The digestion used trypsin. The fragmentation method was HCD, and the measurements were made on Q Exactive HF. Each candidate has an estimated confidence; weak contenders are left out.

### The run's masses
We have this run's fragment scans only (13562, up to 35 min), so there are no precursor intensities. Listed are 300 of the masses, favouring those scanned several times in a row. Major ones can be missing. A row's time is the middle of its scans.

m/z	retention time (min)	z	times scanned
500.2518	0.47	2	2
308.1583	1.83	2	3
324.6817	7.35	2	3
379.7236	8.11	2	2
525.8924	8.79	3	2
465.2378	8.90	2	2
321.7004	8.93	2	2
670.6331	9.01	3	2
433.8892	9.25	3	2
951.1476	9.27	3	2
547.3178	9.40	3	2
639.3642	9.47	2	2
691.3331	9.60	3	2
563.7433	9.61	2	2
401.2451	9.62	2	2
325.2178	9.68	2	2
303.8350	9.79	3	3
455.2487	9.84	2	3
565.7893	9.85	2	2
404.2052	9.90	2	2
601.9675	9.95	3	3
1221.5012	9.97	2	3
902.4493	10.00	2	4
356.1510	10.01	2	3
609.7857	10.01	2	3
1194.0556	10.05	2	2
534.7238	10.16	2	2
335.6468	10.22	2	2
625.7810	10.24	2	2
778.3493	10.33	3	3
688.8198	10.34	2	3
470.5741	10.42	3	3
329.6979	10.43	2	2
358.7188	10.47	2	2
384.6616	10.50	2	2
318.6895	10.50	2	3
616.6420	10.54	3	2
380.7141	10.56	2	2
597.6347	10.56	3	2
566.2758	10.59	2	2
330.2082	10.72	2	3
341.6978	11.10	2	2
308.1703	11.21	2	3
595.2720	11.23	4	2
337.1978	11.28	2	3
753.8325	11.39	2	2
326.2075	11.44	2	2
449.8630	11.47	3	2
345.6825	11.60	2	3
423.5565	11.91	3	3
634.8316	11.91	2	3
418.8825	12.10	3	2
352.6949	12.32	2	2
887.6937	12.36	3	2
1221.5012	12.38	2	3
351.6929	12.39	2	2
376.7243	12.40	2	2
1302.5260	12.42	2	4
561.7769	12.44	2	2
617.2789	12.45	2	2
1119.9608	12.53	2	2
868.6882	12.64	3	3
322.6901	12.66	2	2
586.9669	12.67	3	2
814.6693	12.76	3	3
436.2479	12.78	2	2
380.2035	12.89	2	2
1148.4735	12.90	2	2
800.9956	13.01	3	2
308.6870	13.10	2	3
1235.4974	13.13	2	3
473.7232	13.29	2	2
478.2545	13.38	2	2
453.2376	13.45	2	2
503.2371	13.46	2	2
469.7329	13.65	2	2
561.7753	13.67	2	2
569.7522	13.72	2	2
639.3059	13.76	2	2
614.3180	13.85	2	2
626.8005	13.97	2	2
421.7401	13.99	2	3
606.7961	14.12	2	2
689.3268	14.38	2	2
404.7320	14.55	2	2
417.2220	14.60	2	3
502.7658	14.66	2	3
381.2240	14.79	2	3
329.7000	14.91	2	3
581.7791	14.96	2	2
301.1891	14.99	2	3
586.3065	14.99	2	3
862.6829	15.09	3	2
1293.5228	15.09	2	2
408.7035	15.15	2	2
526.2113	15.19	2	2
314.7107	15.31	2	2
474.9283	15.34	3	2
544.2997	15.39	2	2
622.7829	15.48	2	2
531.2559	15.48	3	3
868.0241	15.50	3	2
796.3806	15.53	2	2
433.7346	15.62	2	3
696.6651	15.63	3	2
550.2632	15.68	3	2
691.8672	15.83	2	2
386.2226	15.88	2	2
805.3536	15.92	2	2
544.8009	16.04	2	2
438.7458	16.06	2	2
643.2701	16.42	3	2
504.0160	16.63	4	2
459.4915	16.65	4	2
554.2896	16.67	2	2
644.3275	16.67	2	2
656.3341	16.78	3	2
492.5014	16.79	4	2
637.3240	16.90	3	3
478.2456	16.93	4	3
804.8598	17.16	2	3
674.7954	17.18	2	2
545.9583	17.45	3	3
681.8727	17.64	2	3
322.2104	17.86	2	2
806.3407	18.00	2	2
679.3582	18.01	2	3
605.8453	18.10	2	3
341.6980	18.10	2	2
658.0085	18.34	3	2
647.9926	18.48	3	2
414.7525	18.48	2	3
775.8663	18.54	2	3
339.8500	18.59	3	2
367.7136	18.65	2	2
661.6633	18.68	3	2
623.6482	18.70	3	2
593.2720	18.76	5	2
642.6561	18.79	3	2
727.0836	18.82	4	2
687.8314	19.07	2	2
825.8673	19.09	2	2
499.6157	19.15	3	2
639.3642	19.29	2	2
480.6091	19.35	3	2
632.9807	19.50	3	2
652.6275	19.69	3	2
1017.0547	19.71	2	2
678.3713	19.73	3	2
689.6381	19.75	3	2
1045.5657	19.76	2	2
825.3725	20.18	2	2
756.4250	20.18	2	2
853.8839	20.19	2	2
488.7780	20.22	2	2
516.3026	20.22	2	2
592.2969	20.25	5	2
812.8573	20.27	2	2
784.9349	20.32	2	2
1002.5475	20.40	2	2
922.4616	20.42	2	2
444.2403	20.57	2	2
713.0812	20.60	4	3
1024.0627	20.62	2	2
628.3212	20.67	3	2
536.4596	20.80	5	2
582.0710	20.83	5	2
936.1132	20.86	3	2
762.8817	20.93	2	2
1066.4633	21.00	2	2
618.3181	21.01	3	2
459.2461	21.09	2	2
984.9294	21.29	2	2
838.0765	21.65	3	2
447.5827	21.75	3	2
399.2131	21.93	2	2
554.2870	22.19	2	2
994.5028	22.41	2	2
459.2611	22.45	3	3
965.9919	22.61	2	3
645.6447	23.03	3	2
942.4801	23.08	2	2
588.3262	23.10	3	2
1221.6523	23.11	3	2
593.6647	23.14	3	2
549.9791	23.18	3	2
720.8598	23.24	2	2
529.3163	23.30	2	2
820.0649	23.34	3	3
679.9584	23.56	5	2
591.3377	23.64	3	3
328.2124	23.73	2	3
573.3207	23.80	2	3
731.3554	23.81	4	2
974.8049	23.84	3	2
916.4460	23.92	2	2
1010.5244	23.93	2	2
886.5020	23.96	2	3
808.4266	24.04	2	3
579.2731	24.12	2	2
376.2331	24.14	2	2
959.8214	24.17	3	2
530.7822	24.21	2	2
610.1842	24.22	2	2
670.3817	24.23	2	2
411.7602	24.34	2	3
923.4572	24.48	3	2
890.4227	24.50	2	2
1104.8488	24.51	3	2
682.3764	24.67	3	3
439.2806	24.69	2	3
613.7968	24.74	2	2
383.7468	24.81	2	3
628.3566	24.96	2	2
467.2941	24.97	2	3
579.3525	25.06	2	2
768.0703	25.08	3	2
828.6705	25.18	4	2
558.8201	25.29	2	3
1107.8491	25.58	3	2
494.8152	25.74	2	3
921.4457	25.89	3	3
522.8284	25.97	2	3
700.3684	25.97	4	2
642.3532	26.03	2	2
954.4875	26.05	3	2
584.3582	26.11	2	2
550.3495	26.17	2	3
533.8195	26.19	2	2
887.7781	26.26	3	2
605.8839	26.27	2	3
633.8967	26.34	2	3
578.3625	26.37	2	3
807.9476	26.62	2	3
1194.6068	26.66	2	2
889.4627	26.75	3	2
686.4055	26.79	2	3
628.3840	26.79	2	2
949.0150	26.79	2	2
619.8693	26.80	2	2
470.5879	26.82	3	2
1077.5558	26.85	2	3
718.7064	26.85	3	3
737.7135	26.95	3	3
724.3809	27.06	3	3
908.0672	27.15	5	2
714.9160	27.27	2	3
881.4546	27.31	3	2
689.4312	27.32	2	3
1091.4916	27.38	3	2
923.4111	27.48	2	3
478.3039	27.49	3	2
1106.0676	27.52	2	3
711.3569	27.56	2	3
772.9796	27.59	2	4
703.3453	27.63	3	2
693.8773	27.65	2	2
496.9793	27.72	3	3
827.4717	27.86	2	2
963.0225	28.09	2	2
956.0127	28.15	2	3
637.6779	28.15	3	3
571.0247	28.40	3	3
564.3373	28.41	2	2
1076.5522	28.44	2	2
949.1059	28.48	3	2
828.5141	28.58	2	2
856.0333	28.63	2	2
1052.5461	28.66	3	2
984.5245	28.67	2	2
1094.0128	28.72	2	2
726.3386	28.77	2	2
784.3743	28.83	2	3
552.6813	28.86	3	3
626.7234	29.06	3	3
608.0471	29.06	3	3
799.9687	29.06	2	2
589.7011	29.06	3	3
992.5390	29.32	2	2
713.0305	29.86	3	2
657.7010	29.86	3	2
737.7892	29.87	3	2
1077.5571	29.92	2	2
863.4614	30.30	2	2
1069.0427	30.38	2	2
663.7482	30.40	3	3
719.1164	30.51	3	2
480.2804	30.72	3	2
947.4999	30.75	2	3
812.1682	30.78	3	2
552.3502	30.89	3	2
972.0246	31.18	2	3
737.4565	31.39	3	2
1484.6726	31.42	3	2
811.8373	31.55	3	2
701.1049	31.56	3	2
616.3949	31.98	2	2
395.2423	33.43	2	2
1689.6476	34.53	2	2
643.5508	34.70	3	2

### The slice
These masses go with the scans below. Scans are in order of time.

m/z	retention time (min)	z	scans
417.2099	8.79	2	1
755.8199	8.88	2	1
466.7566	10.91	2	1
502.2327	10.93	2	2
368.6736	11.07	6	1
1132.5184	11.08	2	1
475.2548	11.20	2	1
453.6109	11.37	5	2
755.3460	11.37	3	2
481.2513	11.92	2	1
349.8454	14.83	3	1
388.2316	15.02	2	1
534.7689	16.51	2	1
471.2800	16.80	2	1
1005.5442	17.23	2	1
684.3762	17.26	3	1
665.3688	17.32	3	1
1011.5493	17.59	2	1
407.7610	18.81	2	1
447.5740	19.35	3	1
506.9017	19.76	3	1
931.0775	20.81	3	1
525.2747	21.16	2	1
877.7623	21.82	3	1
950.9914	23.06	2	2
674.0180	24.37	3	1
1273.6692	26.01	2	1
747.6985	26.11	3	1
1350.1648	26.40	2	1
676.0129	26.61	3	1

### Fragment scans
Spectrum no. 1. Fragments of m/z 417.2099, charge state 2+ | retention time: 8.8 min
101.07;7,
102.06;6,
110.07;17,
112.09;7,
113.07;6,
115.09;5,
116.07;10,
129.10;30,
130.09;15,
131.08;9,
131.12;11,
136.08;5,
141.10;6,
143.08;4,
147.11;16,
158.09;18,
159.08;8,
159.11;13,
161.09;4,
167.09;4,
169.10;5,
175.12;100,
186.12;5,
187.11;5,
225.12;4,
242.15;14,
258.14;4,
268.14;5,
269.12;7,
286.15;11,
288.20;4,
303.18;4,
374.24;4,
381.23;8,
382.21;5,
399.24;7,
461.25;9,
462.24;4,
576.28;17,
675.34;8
Fragment matches: 129.10 is y1-H2O; 576.28 is y4; 147.11 is y1; 130.09 is y1-NH3; 461.25 is y3; 131.08 is a2; 675.34 is y5; 159.08 is b2; 101.07 is Q immonium; 258.14 is b3
Peptide matches:
1. ASVDWQK: medium

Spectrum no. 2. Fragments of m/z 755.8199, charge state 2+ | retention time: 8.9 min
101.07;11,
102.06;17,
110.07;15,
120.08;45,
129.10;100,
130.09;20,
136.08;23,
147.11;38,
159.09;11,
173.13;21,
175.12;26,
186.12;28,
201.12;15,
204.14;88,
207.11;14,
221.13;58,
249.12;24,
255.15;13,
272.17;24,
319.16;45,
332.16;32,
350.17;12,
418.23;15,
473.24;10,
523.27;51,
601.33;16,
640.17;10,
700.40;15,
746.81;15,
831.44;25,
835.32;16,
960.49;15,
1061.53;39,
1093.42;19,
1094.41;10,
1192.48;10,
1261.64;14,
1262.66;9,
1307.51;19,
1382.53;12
Fragment matches: 129.10 is y1-H2O; 204.14 is y2; 319.16 is y3; 147.11 is y1; 186.12 is b2; 130.09 is y1-NH3; 1307.51 is b12; 1093.42 is b10; 102.06 is E immonium; 835.32 is b8; 746.81 is precursor-H2O++; 418.23 is y4; 1382.53 is y13; 473.24 is b5; 1192.48 is b11
Peptide matches:
1. KGTGEC[+57.0215]SDEEVDGK: high

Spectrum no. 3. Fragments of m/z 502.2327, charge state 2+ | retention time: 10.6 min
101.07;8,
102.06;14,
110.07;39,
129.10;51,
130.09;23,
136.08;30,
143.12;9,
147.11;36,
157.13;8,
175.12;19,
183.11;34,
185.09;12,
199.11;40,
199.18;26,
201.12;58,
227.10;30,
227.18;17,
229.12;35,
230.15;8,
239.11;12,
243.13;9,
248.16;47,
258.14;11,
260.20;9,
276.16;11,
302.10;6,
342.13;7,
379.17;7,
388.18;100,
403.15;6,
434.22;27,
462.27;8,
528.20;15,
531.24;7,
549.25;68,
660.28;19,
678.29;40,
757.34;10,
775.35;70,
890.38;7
Fragment matches: 388.18 is y7++; 775.35 is y7; 549.25 is y5; 201.12 is a2; 129.10 is y1-H2O; 248.16 is y2; 199.11 is internal PE-CO; 678.29 is y6; 147.11 is y1; 229.12 is b2; 227.10 is internal PE; 434.22 is y4; 130.09 is y1-NH3; 660.28 is y6-H2O; 528.20 is internal PEDGE; 102.06 is E immonium; 757.34 is y7-H2O; 230.15 is y2-H2O; 342.13 is internal DPE; 890.38 is y8; 379.17 is y7-H2O++; 531.24 is y5-H2O; 403.15 is internal DGET; 302.10 is internal EDG
Peptide matches:
1. IDPEDGETK: high

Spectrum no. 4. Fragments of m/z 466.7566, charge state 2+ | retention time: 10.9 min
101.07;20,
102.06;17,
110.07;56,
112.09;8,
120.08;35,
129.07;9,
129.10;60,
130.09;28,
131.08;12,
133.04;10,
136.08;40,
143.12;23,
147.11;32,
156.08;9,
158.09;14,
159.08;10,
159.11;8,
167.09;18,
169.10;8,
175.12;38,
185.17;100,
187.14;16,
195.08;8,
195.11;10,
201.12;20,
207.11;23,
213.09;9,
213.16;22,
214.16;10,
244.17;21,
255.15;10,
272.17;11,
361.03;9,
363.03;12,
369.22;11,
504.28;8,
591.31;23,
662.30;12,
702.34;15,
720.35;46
Fragment matches: 185.17 is a2; 129.10 is y1-H2O; 720.35 is y8; 147.11 is y1; 130.09 is y1-NH3; 591.31 is y7; 213.16 is b2; 102.06 is E immonium; 702.34 is y8-H2O; 504.28 is y6
Peptide matches:
1. LVESGGGSVK: low

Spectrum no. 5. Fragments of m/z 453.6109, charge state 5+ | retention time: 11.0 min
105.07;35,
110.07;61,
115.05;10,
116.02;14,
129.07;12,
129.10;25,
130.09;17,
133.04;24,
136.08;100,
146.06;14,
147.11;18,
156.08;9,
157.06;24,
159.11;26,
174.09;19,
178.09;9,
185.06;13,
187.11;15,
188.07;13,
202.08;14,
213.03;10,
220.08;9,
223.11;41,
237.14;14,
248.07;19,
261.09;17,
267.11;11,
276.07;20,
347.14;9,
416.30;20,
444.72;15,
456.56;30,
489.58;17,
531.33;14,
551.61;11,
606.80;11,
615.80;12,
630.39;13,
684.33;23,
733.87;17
Fragment matches: 136.08 is Y immonium; 110.07 is H immonium; 456.56 is y11+++; 159.11 is internal SV-CO; 129.10 is y1-H2O; 133.04 is C(cam) immonium; 684.33 is y11++; 174.09 is a2; 248.07 is internal SC[+57.0215]; 147.11 is y1; 733.87 is y12++; 130.09 is y1-NH3; 489.58 is y12+++; 187.11 is internal SV; 237.14 is internal VH; 202.08 is b2; 185.06 is b2-NH3; 615.80 is y10++; 551.61 is y14+++; 606.80 is y10-H2O++; 267.11 is internal HE; 347.14 is b3-H2O; 220.08 is internal SC[+57.0215]-CO
Peptide matches:
1. NSYSC[+57.0215]SVVHEGLH[+57.0215]NHHTTK: very low
2. NSYSC[+57.0215]SVVHEGLHNHH[+57.0215]TTK: very low
3. NSYSC[+57.0215]SVVHEGLHNH[+57.0215]HTTK: very low
Positional isomers that this scan does not fully resolve.

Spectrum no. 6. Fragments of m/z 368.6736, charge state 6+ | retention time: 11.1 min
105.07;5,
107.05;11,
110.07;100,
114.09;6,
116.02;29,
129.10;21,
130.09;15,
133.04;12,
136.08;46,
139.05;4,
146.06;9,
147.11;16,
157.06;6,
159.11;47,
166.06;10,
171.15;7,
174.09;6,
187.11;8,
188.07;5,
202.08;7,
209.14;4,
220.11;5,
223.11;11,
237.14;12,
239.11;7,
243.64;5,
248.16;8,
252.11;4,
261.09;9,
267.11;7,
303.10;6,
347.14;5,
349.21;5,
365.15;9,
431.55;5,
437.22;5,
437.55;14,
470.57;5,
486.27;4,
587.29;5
Fragment matches: 110.07 is H immonium; 159.11 is internal SV-CO; 136.08 is Y immonium; 129.10 is y1-H2O; 147.11 is y1; 130.09 is y1-NH3; 437.55 is y11+++; 133.04 is C(cam) immonium; 237.14 is internal VH; 365.15 is b3; 187.11 is internal SV; 248.16 is y2; 202.08 is b2; 239.11 is internal HT; 267.11 is internal HE; 174.09 is a2; 349.21 is y3; 347.14 is b3-H2O; 243.64 is y4++; 470.57 is y12+++; 437.22 is internal HEGL; 587.29 is y10++; 252.11 is internal HN; 486.27 is y4; 209.14 is internal VH-CO
Peptide matches:
1. NSYSC[+57.0215]SVVHEGLHNHHTTK: high

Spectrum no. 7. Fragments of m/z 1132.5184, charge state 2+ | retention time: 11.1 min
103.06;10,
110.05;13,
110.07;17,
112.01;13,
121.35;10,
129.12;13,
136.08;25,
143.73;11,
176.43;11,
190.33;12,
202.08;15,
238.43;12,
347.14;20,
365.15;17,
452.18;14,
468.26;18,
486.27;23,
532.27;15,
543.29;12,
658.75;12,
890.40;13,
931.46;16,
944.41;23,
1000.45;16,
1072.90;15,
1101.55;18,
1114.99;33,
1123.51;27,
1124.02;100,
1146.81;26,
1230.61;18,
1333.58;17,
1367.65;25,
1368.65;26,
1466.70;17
Fragment matches: 1124.02 is precursor-NH3++; 1123.51 is precursor-H2O++; 1368.65 is y11 isotope; 136.08 is Y immonium; 1367.65 is y11; 486.27 is y4; 347.14 is b3-H2O; 1101.55 is y9; 1230.61 is y10; 468.26 is y4-H2O; 1333.58 is b12; 1466.70 is y12; 365.15 is b3; 110.07 is H immonium; 931.46 is y7; 1000.45 is b17-NH3++; 202.08 is b2; 452.18 is b4
Peptide matches:
1. NSYSC[+57.0215]SVVHEGLHNH[+57.0215]HTTK: very low
2. NSYSC[+57.0215]SVVHEGLH[+57.0215]NHHTTK: very low
3. NSYSC[+57.0215]SVVHEGLHNHH[+57.0215]TTK: very low
Positional isomers that this scan does not fully resolve.

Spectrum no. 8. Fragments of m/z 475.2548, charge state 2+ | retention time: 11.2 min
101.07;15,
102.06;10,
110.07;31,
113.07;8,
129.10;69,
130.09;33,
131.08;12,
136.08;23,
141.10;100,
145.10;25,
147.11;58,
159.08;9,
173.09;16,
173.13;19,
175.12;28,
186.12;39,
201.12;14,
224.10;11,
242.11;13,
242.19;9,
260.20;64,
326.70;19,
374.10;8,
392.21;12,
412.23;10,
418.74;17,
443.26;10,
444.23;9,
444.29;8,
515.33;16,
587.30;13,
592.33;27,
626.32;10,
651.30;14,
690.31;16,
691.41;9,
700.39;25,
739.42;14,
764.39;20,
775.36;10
Fragment matches: 129.10 is y1-H2O; 260.20 is y2; 147.11 is y1; 186.12 is b1; 130.09 is y1-NH3; 700.39 is y6-CH4SO; 764.39 is y6; 690.31 is b5; 651.30 is y5; 587.30 is y5-CH4SO; 102.06 is E immonium; 443.26 is precursor-CH4SO++; 626.32 is b5-CH4SO; 242.19 is y2-H2O
Peptide matches:
1. [+57.0215]-KLEM[+15.9949]DLK: medium
2. K[+57.0215]LEM[+15.9949]DLK: very low
Positional isomers that this scan does not fully resolve.

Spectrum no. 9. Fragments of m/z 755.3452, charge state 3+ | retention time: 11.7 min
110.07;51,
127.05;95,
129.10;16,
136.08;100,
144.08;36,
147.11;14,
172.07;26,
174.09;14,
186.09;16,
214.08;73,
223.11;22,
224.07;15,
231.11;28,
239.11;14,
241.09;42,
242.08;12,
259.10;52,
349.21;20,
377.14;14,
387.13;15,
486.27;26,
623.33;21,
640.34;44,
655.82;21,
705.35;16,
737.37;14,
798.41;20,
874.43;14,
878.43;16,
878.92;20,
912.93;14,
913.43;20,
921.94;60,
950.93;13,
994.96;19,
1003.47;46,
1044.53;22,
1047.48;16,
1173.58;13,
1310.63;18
Relative to scan 6, the neutral mass is about 57.02 Da heavier. The peaks in common include scan 6's y1, y3 and y4. Moved by the same mass: scan 6's b2 to 259.10.
Fragment matches: 136.08 is Y immonium; 921.94 is y16++; 259.10 is b2; 110.07 is H immonium; 1003.47 is y17++; 241.09 is b2-H2O; 144.08 is a1; 231.11 is a2; 172.07 is b1; 486.27 is y4; 1044.53 is y9; 623.33 is y5; 655.82 is y11++; 349.21 is y3; 913.43 is y16-NH3++; 798.41 is y14++; 994.96 is y17-NH3++; 1310.63 is y11; 705.35 is y12++; 878.43 is y15++; 129.10 is y1-H2O; 737.37 is y6; 874.43 is y7; 239.11 is internal HT; 912.93 is y16-H2O++; 147.11 is y1; 1173.58 is y10; 242.08 is b2-NH3
Peptide matches:
1. [+57.0215]-NSYSC[+57.0215]SVVHEGLHNHHTTK: fairly high

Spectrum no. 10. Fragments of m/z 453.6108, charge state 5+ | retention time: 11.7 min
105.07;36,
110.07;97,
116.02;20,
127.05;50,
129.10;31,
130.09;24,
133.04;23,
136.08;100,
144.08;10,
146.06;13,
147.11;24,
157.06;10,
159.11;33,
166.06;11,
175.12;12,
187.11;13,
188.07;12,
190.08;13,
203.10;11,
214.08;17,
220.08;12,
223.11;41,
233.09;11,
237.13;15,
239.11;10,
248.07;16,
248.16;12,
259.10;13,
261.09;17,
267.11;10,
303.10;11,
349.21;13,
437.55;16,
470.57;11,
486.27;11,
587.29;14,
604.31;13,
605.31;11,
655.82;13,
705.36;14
Fragment matches: 136.08 is Y immonium; 110.07 is H immonium; 159.11 is internal SV-CO; 129.10 is y1-H2O; 147.11 is y1; 130.09 is y1-NH3; 133.04 is C(cam) immonium; 437.55 is y11+++; 248.07 is internal SC[+57.0215]; 237.13 is internal VH; 705.36 is y12++; 587.29 is y10++; 187.11 is internal SV; 655.82 is y11++; 349.21 is y3; 259.10 is b2; 248.16 is y2; 220.08 is internal SC[+57.0215]-CO; 486.27 is y4; 203.10 is internal TT; 470.57 is y12+++; 144.08 is a1; 239.11 is internal HT; 267.11 is internal HE
Peptide matches:
1. [+57.0215]-NSYSC[+57.0215]SVVHEGLHNHHTTK: very low

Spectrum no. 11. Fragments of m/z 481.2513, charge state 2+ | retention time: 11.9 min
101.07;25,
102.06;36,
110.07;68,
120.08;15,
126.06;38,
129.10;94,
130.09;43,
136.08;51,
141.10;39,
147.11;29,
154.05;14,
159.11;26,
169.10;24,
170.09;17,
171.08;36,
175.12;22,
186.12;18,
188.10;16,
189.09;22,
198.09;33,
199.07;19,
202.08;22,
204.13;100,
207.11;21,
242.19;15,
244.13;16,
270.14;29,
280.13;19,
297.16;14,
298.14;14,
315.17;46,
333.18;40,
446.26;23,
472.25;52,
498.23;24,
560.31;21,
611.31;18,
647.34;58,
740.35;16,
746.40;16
Fragment matches: 129.10 is y1-H2O; 647.34 is y5; 472.25 is precursor-H2O++; 315.17 is b3; 130.09 is y1-NH3; 333.18 is y2; 198.09 is b2-H2O; 147.11 is y1; 101.07 is a1; 498.23 is b5-H2O; 446.26 is y3; 560.31 is y4; 199.07 is b2-NH3; 611.31 is b6-H2O; 188.10 is a2; 746.40 is y6; 298.14 is b3-NH3; 297.16 is b3-H2O
Peptide matches:
1. QSVSNLE[+57.0215]K: medium

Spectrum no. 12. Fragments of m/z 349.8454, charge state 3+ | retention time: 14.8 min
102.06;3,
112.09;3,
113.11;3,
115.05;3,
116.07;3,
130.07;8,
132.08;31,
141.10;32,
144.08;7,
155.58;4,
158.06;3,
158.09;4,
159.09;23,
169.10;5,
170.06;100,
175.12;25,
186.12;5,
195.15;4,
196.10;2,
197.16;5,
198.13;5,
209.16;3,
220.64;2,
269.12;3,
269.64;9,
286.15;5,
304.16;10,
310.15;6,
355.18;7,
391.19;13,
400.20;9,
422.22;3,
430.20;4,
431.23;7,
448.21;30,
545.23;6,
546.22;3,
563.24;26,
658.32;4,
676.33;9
Fragment matches: 448.21 is y4; 563.24 is y5; 175.12 is y1; 159.09 is W immonium; 391.19 is y3; 304.16 is y2; 676.33 is y6; 431.23 is y7++; 355.18 is b2-NH3; 545.23 is y5-H2O; 286.15 is y2-H2O; 158.09 is y1-NH3; 658.32 is y6-H2O; 430.20 is y4-H2O; 422.22 is y7-H2O++; 102.06 is E immonium; 112.09 is R-NH3 immonium; 196.10 is y3++
Peptide matches:
1. WK[+57.0215]IDGSER: low
2. [+57.0215]-WKIDGSER: low
Positional isomers that this scan does not fully resolve.

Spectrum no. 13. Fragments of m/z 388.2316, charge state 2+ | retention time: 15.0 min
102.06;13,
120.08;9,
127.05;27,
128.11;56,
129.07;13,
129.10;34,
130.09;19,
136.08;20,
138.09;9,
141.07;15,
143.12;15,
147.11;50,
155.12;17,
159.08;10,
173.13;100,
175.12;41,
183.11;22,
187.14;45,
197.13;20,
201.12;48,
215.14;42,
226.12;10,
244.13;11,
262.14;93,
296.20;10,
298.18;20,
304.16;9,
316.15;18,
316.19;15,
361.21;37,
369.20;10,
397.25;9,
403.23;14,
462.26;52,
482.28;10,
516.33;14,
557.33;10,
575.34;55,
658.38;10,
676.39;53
Fragment matches: 173.13 is a2; 262.14 is y2; 575.34 is y5; 676.39 is y6; 462.26 is y4; 147.11 is y1; 201.12 is b2; 187.14 is internal TL-CO; 215.14 is internal TL; 361.21 is y3; 129.10 is y1-H2O; 183.11 is b2-H2O; 197.13 is internal TL-H2O; 298.18 is internal TLT-H2O; 130.09 is y1-NH3; 316.15 is internal TVD; 316.19 is internal TLT; 244.13 is y2-H2O; 557.33 is y5-H2O; 296.20 is b3-H2O; 658.38 is y6-H2O; 397.25 is b4-H2O
Peptide matches:
1. VTLTVDK: high

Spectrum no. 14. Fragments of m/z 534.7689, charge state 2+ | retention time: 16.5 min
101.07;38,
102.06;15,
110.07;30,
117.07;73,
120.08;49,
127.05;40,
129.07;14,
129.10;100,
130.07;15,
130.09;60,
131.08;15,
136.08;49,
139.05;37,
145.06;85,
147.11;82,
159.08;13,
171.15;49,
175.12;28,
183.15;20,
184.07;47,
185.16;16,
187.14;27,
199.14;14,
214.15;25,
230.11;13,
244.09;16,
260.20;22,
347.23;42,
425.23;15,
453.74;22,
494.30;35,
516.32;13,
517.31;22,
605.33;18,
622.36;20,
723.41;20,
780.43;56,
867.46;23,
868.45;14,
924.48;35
Fragment matches: 129.10 is y1-H2O; 145.06 is b2; 147.11 is y1; 117.07 is a2; 130.09 is y1-NH3; 780.43 is y7; 120.08 is F immonium; 184.07 is b3-H2O; 347.23 is y3; 127.05 is b2-H2O; 101.07 is Q immonium; 494.30 is y4; 924.48 is y9; 867.46 is y8; 453.74 is y9-H2O++; 260.20 is y2; 622.36 is y5; 723.41 is y6; 605.33 is y5-NH3; 131.08 is internal GT-CO; 425.23 is y8-H2O++; 159.08 is internal GT; 230.11 is internal TQ
Peptide matches:
1. GSGSGTQFSLK: high

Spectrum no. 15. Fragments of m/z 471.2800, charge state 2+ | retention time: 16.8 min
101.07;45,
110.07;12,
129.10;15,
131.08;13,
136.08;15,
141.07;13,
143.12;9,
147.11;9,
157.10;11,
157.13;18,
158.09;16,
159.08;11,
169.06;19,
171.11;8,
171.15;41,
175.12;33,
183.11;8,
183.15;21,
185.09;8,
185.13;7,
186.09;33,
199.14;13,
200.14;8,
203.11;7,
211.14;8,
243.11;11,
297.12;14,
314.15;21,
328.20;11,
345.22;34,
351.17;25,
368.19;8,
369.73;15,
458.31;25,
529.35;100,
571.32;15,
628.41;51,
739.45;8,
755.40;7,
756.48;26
Fragment matches: 529.35 is y5; 628.41 is y6; 101.07 is Q immonium; 345.22 is y3; 175.12 is y1; 186.09 is b2; 756.48 is y7; 458.31 is y4; 314.15 is b3; 169.06 is b2-NH3; 157.13 is internal AI-CO; 158.09 is a2; 297.12 is b3-NH3; 328.20 is y3-NH3; 243.11 is internal NQ; 143.12 is internal VA-CO; 739.45 is y7-NH3; 171.11 is internal VA; 185.13 is internal AI
Peptide matches:
1. ANQVAIGIR: high

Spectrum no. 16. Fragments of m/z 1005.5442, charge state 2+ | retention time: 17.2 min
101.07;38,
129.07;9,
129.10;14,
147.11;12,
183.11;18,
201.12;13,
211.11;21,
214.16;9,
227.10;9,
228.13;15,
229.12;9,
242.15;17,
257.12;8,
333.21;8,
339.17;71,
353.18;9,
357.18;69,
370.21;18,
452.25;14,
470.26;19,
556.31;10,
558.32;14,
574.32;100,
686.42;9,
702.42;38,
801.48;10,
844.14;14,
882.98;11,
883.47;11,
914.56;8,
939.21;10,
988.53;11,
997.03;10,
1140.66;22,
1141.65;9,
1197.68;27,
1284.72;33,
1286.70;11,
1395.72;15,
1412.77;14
Fragment matches: 574.32 is y6; 339.17 is b3-H2O; 357.18 is b3; 702.42 is y7; 101.07 is Q immonium; 1284.72 is y13; 1197.68 is y12; 1140.66 is y11; 211.11 is b2-H2O; 470.26 is b4; 370.21 is internal QLQ; 242.15 is internal QL; 1395.72 is y14-NH3; 228.13 is internal VQ; 1412.77 is y14; 129.10 is y1-H2O; 452.25 is b4-H2O; 201.12 is a2; 147.11 is y1; 882.98 is y17-NH3++; 801.48 is y8; 556.31 is y6-H2O; 997.03 is precursor-NH3++; 129.07 is internal GA; 214.16 is internal QL-CO; 227.10 is internal PE; 229.12 is b2; 333.21 is y3; 257.12 is internal QQ; 914.56 is y9
Peptide matches:
1. EVQLQQSGPELVKP[+15.9949]GASVK: medium

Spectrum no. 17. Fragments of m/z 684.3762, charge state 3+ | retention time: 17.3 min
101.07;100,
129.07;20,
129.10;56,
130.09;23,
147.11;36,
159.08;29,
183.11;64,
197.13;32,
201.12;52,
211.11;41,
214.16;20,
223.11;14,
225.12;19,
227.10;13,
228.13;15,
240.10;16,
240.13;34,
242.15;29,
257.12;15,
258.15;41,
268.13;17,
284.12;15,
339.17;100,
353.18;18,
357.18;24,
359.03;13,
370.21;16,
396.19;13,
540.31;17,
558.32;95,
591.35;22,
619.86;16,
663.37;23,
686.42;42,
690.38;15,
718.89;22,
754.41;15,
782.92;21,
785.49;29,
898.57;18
Fragment matches: 101.07 is Q immonium; 339.17 is b3-H2O; 558.32 is y6; 129.10 is y1-H2O; 201.12 is a2; 686.42 is y7; 211.11 is b2-H2O; 258.15 is internal ASV; 147.11 is y1; 240.13 is internal ASV-H2O; 785.49 is y8; 159.08 is internal AS; 242.15 is internal QL; 357.18 is b3; 130.09 is y1-NH3; 663.37 is y13++; 718.89 is y14-NH3++; 591.35 is y11++; 782.92 is y15-NH3++; 214.16 is internal QL-CO; 129.07 is internal GA; 898.57 is y9; 540.31 is y6-H2O; 619.86 is y12++; 370.21 is internal QLQ; 257.12 is internal QQ; 228.13 is internal VQ; 284.12 is internal PE[+57.0215]
Peptide matches:
1. EVQLQQSGPE[+57.0215]LVKPGASVK: medium

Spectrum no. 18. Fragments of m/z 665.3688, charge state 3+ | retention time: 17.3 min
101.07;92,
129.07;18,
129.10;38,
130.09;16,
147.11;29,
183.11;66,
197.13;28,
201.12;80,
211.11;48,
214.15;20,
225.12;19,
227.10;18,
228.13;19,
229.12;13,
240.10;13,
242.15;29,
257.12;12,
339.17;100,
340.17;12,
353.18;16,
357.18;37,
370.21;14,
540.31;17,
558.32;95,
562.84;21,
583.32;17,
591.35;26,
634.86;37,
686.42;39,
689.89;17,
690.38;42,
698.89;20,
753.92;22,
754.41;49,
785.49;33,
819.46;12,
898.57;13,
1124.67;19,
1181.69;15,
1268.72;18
Fragment matches: 339.17 is b3-H2O; 558.32 is y6; 101.07 is Q immonium; 201.12 is a2; 754.41 is y15-NH3++; 211.11 is b2-H2O; 690.38 is y14-NH3++; 686.42 is y7; 129.10 is y1-H2O; 634.86 is y13++; 357.18 is b3; 785.49 is y8; 147.11 is y1; 242.15 is internal QL; 591.35 is y12++; 753.92 is y15-H2O++; 562.84 is y11++; 214.15 is internal QL-CO; 698.89 is y14++; 228.13 is internal VQ; 1124.67 is y11; 129.07 is internal GA; 227.10 is internal PE; 1268.72 is y13; 689.89 is y14-H2O++; 540.31 is y6-H2O; 130.09 is y1-NH3; 1181.69 is y12; 370.21 is internal QLQ; 898.57 is y9; 229.12 is b2; 257.12 is internal QQ; 819.46 is y16++
Peptide matches:
1. EVQLQQSGPELVKPGASVK: high

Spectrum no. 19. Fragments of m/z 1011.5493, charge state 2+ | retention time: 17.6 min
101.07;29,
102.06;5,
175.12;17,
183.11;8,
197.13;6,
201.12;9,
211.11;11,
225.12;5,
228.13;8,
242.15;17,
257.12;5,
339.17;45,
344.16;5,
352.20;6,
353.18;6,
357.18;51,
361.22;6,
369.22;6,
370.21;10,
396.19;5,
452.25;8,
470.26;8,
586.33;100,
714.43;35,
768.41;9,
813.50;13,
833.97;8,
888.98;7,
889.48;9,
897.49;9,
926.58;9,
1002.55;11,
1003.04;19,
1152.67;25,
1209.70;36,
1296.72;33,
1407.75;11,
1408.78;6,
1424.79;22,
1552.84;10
Against scan 18, the neutral mass is about 28.00 Da heavier. Shared peaks include scan 18's b3. Moved by the same mass: that scan's y6 to 586.33, y7 to 714.43, y8 to 813.50, y9 to 926.58, y11 to 1152.67.
Fragment matches: 586.33 is y6; 357.18 is b3; 339.17 is b3-H2O; 1209.70 is y12; 714.43 is y7; 1296.72 is y13; 101.07 is Q immonium; 1152.67 is y11; 1424.79 is y14; 1003.04 is precursor-NH3++; 242.15 is internal QL; 813.50 is y8; 211.11 is b2-H2O; 1002.55 is precursor-H2O++; 1407.75 is y14-NH3; 370.21 is internal QLQ; 1552.84 is y15; 926.58 is y9; 201.12 is a2; 897.49 is y17++; 768.41 is y15-NH3++; 889.48 is y17-NH3++ isotope; 452.25 is b4-H2O; 470.26 is b4; 228.13 is internal VQ; 888.98 is y17-NH3++; 257.12 is internal QQ; 102.06 is a1
Peptide matches:
1. EVQLQQSGPELVKPGAS[+27.9949]VK: medium
2. EVQLQQSGPELVKPGASVK[+27.9949]: very low
Positional isomers that this scan does not fully resolve.

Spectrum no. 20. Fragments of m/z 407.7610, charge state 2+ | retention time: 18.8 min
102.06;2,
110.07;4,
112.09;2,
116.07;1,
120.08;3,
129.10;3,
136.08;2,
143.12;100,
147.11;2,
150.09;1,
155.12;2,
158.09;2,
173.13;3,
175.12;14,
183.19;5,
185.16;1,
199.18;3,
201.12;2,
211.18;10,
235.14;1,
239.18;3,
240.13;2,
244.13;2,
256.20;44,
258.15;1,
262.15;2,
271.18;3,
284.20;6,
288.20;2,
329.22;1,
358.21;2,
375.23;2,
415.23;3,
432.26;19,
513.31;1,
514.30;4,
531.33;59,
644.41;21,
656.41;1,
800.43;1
Fragment matches: 143.12 is a2; 531.33 is y5; 256.20 is a3; 644.41 is y6; 432.26 is y4; 175.12 is y1; 284.20 is b3; 514.30 is y5-NH3; 173.13 is internal LS-CO; 415.23 is y4-NH3; 158.09 is y1-NH3; 375.23 is y3; 240.13 is internal GLS-H2O; 201.12 is internal LS; 112.09 is R-NH3 immonium; 262.15 is y2; 358.21 is y3-NH3; 513.31 is y5-H2O; 258.15 is internal GLS
Peptide matches:
1. IGLVGLSR: fairly high

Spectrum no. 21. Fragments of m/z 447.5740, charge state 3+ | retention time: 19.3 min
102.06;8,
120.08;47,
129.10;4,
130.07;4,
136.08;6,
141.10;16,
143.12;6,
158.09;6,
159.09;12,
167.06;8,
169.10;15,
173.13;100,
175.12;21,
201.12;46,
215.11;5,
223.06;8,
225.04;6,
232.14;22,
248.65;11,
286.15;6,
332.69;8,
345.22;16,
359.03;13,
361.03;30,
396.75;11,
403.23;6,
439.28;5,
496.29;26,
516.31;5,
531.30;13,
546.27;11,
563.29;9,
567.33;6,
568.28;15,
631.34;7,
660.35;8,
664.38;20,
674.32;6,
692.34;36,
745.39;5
Fragment matches: 232.14 is y2; 175.12 is y1; 345.22 is y3; 568.28 is b5; 531.30 is y4; 159.09 is W immonium; 660.35 is y5; 102.06 is E immonium; 158.09 is y1-NH3; 215.11 is y2-NH3
Peptide matches:
1. RPEQGLEWIGR: high

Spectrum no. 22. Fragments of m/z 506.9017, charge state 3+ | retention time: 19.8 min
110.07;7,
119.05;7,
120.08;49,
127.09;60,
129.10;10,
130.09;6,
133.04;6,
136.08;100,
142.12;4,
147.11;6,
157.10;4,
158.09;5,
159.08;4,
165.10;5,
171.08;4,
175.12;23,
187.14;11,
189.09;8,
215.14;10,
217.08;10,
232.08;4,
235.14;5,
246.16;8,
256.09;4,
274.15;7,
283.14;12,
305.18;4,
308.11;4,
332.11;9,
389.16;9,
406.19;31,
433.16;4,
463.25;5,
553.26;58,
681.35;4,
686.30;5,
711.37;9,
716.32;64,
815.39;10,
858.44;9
Fragment matches: 136.08 is Y immonium; 716.32 is y5; 553.26 is y4; 120.08 is F immonium; 406.19 is y3; 175.12 is y1; 187.14 is a2; 815.39 is y6; 215.14 is b2; 217.08 is internal SE; 389.16 is y3-NH3; 332.11 is internal SED; 246.16 is y2; 189.09 is internal TS; 133.04 is C(cam) immonium; 158.09 is y1-NH3; 686.30 is b7-H2O; 232.08 is internal C[+57.0215]A; 433.16 is internal TSED; 159.08 is internal SA; 171.08 is internal TS-H2O; 308.11 is internal FC[+57.0215]
Peptide matches:
1. LTSEDSAVYFC[+57.0215]AR: high

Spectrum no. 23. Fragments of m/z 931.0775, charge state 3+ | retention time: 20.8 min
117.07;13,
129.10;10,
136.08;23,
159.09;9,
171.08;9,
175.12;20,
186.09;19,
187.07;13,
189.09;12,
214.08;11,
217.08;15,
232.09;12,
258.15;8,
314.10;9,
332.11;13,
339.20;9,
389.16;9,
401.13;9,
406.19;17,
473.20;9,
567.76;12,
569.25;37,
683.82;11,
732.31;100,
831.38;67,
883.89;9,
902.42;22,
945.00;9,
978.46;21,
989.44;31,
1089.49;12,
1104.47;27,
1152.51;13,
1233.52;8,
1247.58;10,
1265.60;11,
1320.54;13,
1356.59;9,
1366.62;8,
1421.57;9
Fragment matches: 732.31 is y5; 569.25 is y4; 136.08 is Y immonium; 175.12 is y1; 406.19 is y3; 189.09 is b2; 171.08 is b2-H2O; 389.16 is y3-NH3
Peptide matches:
1. STSTAYM[+15.9949]ELSSLRPEDTATYYC[+57.0215]AR at M+2: low
2. KSTSSSSSVSSGDESVSSSSSSSSDHRR: very low
Different peptides fit this precursor.

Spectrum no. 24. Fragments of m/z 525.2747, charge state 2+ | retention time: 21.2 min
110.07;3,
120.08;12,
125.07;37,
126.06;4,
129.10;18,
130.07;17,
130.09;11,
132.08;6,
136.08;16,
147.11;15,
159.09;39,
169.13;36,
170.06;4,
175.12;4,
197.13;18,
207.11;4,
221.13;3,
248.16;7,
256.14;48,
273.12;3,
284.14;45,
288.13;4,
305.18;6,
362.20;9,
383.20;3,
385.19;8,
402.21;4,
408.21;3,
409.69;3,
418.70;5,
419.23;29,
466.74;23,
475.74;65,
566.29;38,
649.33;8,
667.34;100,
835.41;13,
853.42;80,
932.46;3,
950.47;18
Fragment matches: 667.34 is y7; 853.42 is y8; 475.74 is y9++; 256.14 is internal PW-CO; 284.14 is internal PW; 159.09 is W immonium; 566.29 is y6; 169.13 is a2; 419.23 is y5; 466.74 is y9-H2O++; 197.13 is b2; 129.10 is y1-H2O; 950.47 is y9; 147.11 is y1; 835.41 is y8-H2O; 120.08 is F immonium; 130.09 is y1-NH3; 362.20 is y4; 649.33 is y7-H2O; 385.19 is internal PWT; 248.16 is y2; 305.18 is y3; 418.70 is y8-NH3++; 288.13 is internal WT; 383.20 is b3; 273.12 is internal GGGT; 932.46 is y9-H2O
Peptide matches:
1. VPWTFGGGTK: high

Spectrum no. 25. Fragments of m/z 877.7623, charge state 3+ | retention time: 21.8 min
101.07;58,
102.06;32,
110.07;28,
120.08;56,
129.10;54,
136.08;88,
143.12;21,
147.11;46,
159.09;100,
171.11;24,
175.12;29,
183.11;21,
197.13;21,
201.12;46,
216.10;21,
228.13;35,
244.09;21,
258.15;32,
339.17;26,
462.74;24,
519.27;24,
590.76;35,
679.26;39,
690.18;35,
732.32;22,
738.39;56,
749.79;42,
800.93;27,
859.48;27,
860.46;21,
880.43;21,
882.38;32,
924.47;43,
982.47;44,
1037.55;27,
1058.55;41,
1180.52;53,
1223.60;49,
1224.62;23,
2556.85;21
Fragment matches: 159.09 is W immonium; 136.08 is Y immonium; 101.07 is Q immonium; 738.39 is b7; 129.10 is y1-H2O; 1180.52 is y11; 1223.60 is b11; 147.11 is y1; 982.47 is b19++; 924.47 is b8; 590.76 is y11++; 228.13 is internal IN; 882.38 is y8; 258.15 is y2-H2O; 102.06 is E immonium; 1037.55 is b9; 171.11 is internal GL; 519.27 is b9++; 462.74 is b8++; 143.12 is internal GL-CO; 244.09 is internal NE; 216.10 is internal TN
Peptide matches:
1. RPGQGLEWIGEINPSNGGTNYNEK at M+1: fairly high

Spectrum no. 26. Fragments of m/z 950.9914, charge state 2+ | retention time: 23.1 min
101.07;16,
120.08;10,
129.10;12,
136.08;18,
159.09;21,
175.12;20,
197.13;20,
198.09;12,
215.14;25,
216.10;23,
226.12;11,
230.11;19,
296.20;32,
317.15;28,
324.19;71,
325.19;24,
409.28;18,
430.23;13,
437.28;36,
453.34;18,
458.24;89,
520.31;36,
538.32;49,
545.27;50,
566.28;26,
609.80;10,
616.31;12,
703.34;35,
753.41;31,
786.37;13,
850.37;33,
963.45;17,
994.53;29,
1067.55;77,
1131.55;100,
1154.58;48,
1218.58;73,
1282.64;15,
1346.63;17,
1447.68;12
Fragment matches: 1131.55 is y11; 1067.55 is y11-CH4SO; 1218.58 is y12; 324.19 is b3-NH3; 545.27 is y5; 538.32 is b5-NH3; 1154.58 is y12-CH4SO; 437.28 is b4-NH3; 703.34 is y7; 850.37 is y8; 753.41 is b7-NH3; 317.15 is internal TQS; 566.28 is y11++; 215.14 is internal LT; 216.10 is internal QS; 197.13 is internal LT-H2O; 230.11 is internal TQ; 1346.63 is y13; 963.45 is y9; 101.07 is a1; 1282.64 is y13-CH4SO; 430.23 is y4; 786.37 is y8-CH4SO; 1447.68 is y14; 198.09 is internal QS-H2O; 129.10 is y1-H2O; 616.31 is y6; 609.80 is y12++
Peptide matches:
1. QIVLTQSPAIM[+15.9949]SAS[+27.9949]PGEK: low
2. QIVLTQSPALM[+15.9949]SAS[+27.9949]PGEK: very low
The sequence fits with Ile and with Leu.

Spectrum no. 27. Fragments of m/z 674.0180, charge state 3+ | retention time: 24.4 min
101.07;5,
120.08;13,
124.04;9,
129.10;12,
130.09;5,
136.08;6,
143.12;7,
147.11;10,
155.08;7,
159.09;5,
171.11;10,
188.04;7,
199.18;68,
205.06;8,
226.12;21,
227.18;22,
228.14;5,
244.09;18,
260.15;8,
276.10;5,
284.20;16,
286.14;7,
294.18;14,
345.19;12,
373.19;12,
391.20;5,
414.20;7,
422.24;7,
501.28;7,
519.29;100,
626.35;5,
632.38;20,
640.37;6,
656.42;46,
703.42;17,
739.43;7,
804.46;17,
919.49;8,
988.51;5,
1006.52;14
Fragment matches: 519.29 is y5; 199.18 is a2; 227.18 is b2; 226.12 is internal PGA; 632.38 is y6; 244.09 is internal DQ; 804.46 is y8; 703.42 is y7; 284.20 is b3; 294.18 is y2; 1006.52 is y10; 120.08 is F immonium; 373.19 is internal PGAF; 129.10 is y1-H2O; 171.11 is internal IG; 147.11 is y1; 260.15 is y5++; 919.49 is y9; 205.06 is internal GM[+15.9949]; 739.43 is b7; 286.14 is internal GLD; 155.08 is internal PG; 422.24 is y4; 143.12 is internal IG-CO; 414.20 is internal GLDQ; 640.37 is b6; 276.10 is internal AGM[+15.9949]; 101.07 is Q immonium; 228.14 is internal QV; 130.09 is y1-NH3; 988.51 is y10-H2O
Peptide matches:
1. IIGLDQVAGM[+15.9949]SDTALPGAFK: high

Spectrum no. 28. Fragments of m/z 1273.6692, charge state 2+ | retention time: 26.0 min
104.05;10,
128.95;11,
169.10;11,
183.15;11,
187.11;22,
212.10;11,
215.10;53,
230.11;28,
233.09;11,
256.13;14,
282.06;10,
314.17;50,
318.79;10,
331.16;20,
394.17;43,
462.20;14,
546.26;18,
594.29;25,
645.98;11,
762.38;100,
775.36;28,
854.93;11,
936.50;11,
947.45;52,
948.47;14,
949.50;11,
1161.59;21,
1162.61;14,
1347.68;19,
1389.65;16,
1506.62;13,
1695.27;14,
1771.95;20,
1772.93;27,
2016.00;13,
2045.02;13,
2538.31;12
Fragment matches: 762.38 is y7; 215.10 is b2; 947.45 is y9; 314.17 is b3; 394.17 is y3; 230.11 is internal TQ; 775.36 is b7; 594.29 is y5; 187.11 is a2; 1161.59 is y11; 1771.95 is y17; 331.16 is internal TQT; 1347.68 is y13; 546.26 is b5; 256.13 is internal PAS; 462.20 is internal MTQT; 233.09 is internal MT; 169.10 is internal PA; 212.10 is internal TQ-H2O; 104.05 is M immonium
Peptide matches:
1. DVVMTQTPLTLSVTIGQPASISC[+57.0215]K: fairly high

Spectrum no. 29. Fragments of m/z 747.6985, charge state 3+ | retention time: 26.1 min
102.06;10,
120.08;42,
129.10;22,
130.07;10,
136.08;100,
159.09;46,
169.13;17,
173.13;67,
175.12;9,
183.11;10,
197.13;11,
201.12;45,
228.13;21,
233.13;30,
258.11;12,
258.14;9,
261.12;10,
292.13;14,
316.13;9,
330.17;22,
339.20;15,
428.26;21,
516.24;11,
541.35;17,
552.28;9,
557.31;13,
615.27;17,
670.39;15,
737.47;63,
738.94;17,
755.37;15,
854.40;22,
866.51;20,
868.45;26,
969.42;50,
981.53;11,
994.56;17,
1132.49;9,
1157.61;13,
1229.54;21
Fragment matches: 136.08 is Y immonium; 173.13 is a2; 969.42 is y9; 159.09 is W immonium; 201.12 is b2; 233.13 is internal PY-CO; 854.40 is y8; 129.10 is y1-H2O; 330.17 is b3; 228.13 is internal IN; 1229.54 is y11; 615.27 is y11++; 516.24 is b4; 102.06 is E immonium; 261.12 is internal PY; 183.11 is b2-H2O; 316.13 is internal EW; 258.14 is y2-NH3; 1132.49 is y10; 552.28 is y4
Peptide matches:
1. SLEWIGVINPYN[+0.9840]GGTSYNQK: fairly high

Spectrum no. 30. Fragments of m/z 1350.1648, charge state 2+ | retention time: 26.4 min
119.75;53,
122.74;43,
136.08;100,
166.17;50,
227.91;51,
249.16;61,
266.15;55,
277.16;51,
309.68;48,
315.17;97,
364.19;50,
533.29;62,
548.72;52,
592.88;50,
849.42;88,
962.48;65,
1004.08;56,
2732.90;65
Fragment matches: 136.08 is Y immonium; 315.17 is internal ISN; 849.42 is y8; 533.29 is y5; 249.16 is a2; 277.16 is b2; 364.19 is b3
Peptide matches:
1. YLSISNIQPEDEAIYIC[+57.0215]GVGDTIK at M+1: low
2. YLSISN[+0.9840]IQPEDEAIYIC[+57.0215]GVGDTIK: very low
A deamidated peptide is hard to tell from a heavier isotope of the unmodified one.

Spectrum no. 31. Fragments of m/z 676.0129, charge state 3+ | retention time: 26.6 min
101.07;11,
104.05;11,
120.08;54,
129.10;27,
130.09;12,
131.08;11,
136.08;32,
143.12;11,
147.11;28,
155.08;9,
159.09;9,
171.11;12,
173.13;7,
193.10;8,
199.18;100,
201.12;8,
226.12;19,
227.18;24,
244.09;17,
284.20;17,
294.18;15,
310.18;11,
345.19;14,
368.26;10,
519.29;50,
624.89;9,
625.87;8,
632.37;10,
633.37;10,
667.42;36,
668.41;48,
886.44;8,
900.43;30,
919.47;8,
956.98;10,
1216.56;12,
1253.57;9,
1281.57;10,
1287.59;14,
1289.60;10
Fragment matches: 199.18 is a2; 120.08 is F immonium; 519.29 is y5; 900.43 is y18++; 147.11 is y1; 129.10 is y1-H2O; 227.18 is b2; 226.12 is internal PGA; 244.09 is internal DQ; 284.20 is b3; 294.18 is y2; 1287.59 is y13; 171.11 is internal IG; 130.09 is y1-NH3; 1216.56 is y12; 143.12 is internal IG-CO; 104.05 is M immonium; 101.07 is Q immonium; 956.98 is y19++; 632.37 is y6; 155.08 is internal PG
Peptide matches:
1. IIGLDQVAGMSDTALPGAFK + a sodium ion in place of a proton (+21.982 Da) (site open): low

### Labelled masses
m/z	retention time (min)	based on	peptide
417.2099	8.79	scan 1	ASVDWQK (uncertain)
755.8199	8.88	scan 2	KGTGEC[+57.0215]SDEEVDGK
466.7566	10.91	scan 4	LVESGGGSVK (only a guess)
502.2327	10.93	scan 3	IDPEDGETK
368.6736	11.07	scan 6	NSYSC[+57.0215]SVVHEGLHNHHTTK
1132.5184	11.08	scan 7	NSYSC[+57.0215]SVVHEGLHNH[+57.0215]HTTK (only a guess)
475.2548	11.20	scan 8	[+57.0215]-KLEM[+15.9949]DLK (site uncertain)
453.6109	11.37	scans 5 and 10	[+57.0215]-NSYSC[+57.0215]SVVHEGLHNHHTTK (only a guess)
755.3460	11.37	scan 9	[+57.0215]-NSYSC[+57.0215]SVVHEGLHNHHTTK
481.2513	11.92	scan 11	QSVSNLE[+57.0215]K (uncertain)
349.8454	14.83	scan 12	WK[+57.0215]IDGSER (site uncertain)
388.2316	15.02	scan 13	VTLTVDK
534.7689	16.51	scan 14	GSGSGTQFSLK
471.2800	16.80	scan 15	ANQVAIGIR
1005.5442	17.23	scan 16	EVQLQQSGPELVKP[+15.9949]GASVK (uncertain)
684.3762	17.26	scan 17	EVQLQQSGPE[+57.0215]LVKPGASVK (uncertain)
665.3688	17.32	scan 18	EVQLQQSGPELVKPGASVK
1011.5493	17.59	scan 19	EVQLQQSGPELVKPGAS[+27.9949]VK (site uncertain)
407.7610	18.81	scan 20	IGLVGLSR
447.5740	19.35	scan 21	RPEQGLEWIGR
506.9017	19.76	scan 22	LTSEDSAVYFC[+57.0215]AR
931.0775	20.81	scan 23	STSTAYM[+15.9949]ELSSLRPEDTATYYC[+57.0215]AR at M+2 (uncertain)
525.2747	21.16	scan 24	VPWTFGGGTK
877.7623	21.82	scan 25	RPGQGLEWIGEINPSNGGTNYNEK at M+1
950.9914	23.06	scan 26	QIVLTQSPAIM[+15.9949]SAS[+27.9949]PGEK (uncertain)
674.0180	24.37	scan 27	IIGLDQVAGM[+15.9949]SDTALPGAFK
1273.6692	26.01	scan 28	DVVMTQTPLTLSVTIGQPASISC[+57.0215]K
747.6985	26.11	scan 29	SLEWIGVINPYN[+0.9840]GGTSYNQK
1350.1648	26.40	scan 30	YLSISNIQPEDEAIYIC[+57.0215]GVGDTIK at M+1 (only a guess)
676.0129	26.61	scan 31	IIGLDQVAGMSDTALPGAFK + a sodium ion in place of a proton (+21.982 Da) (site open) (only a guess)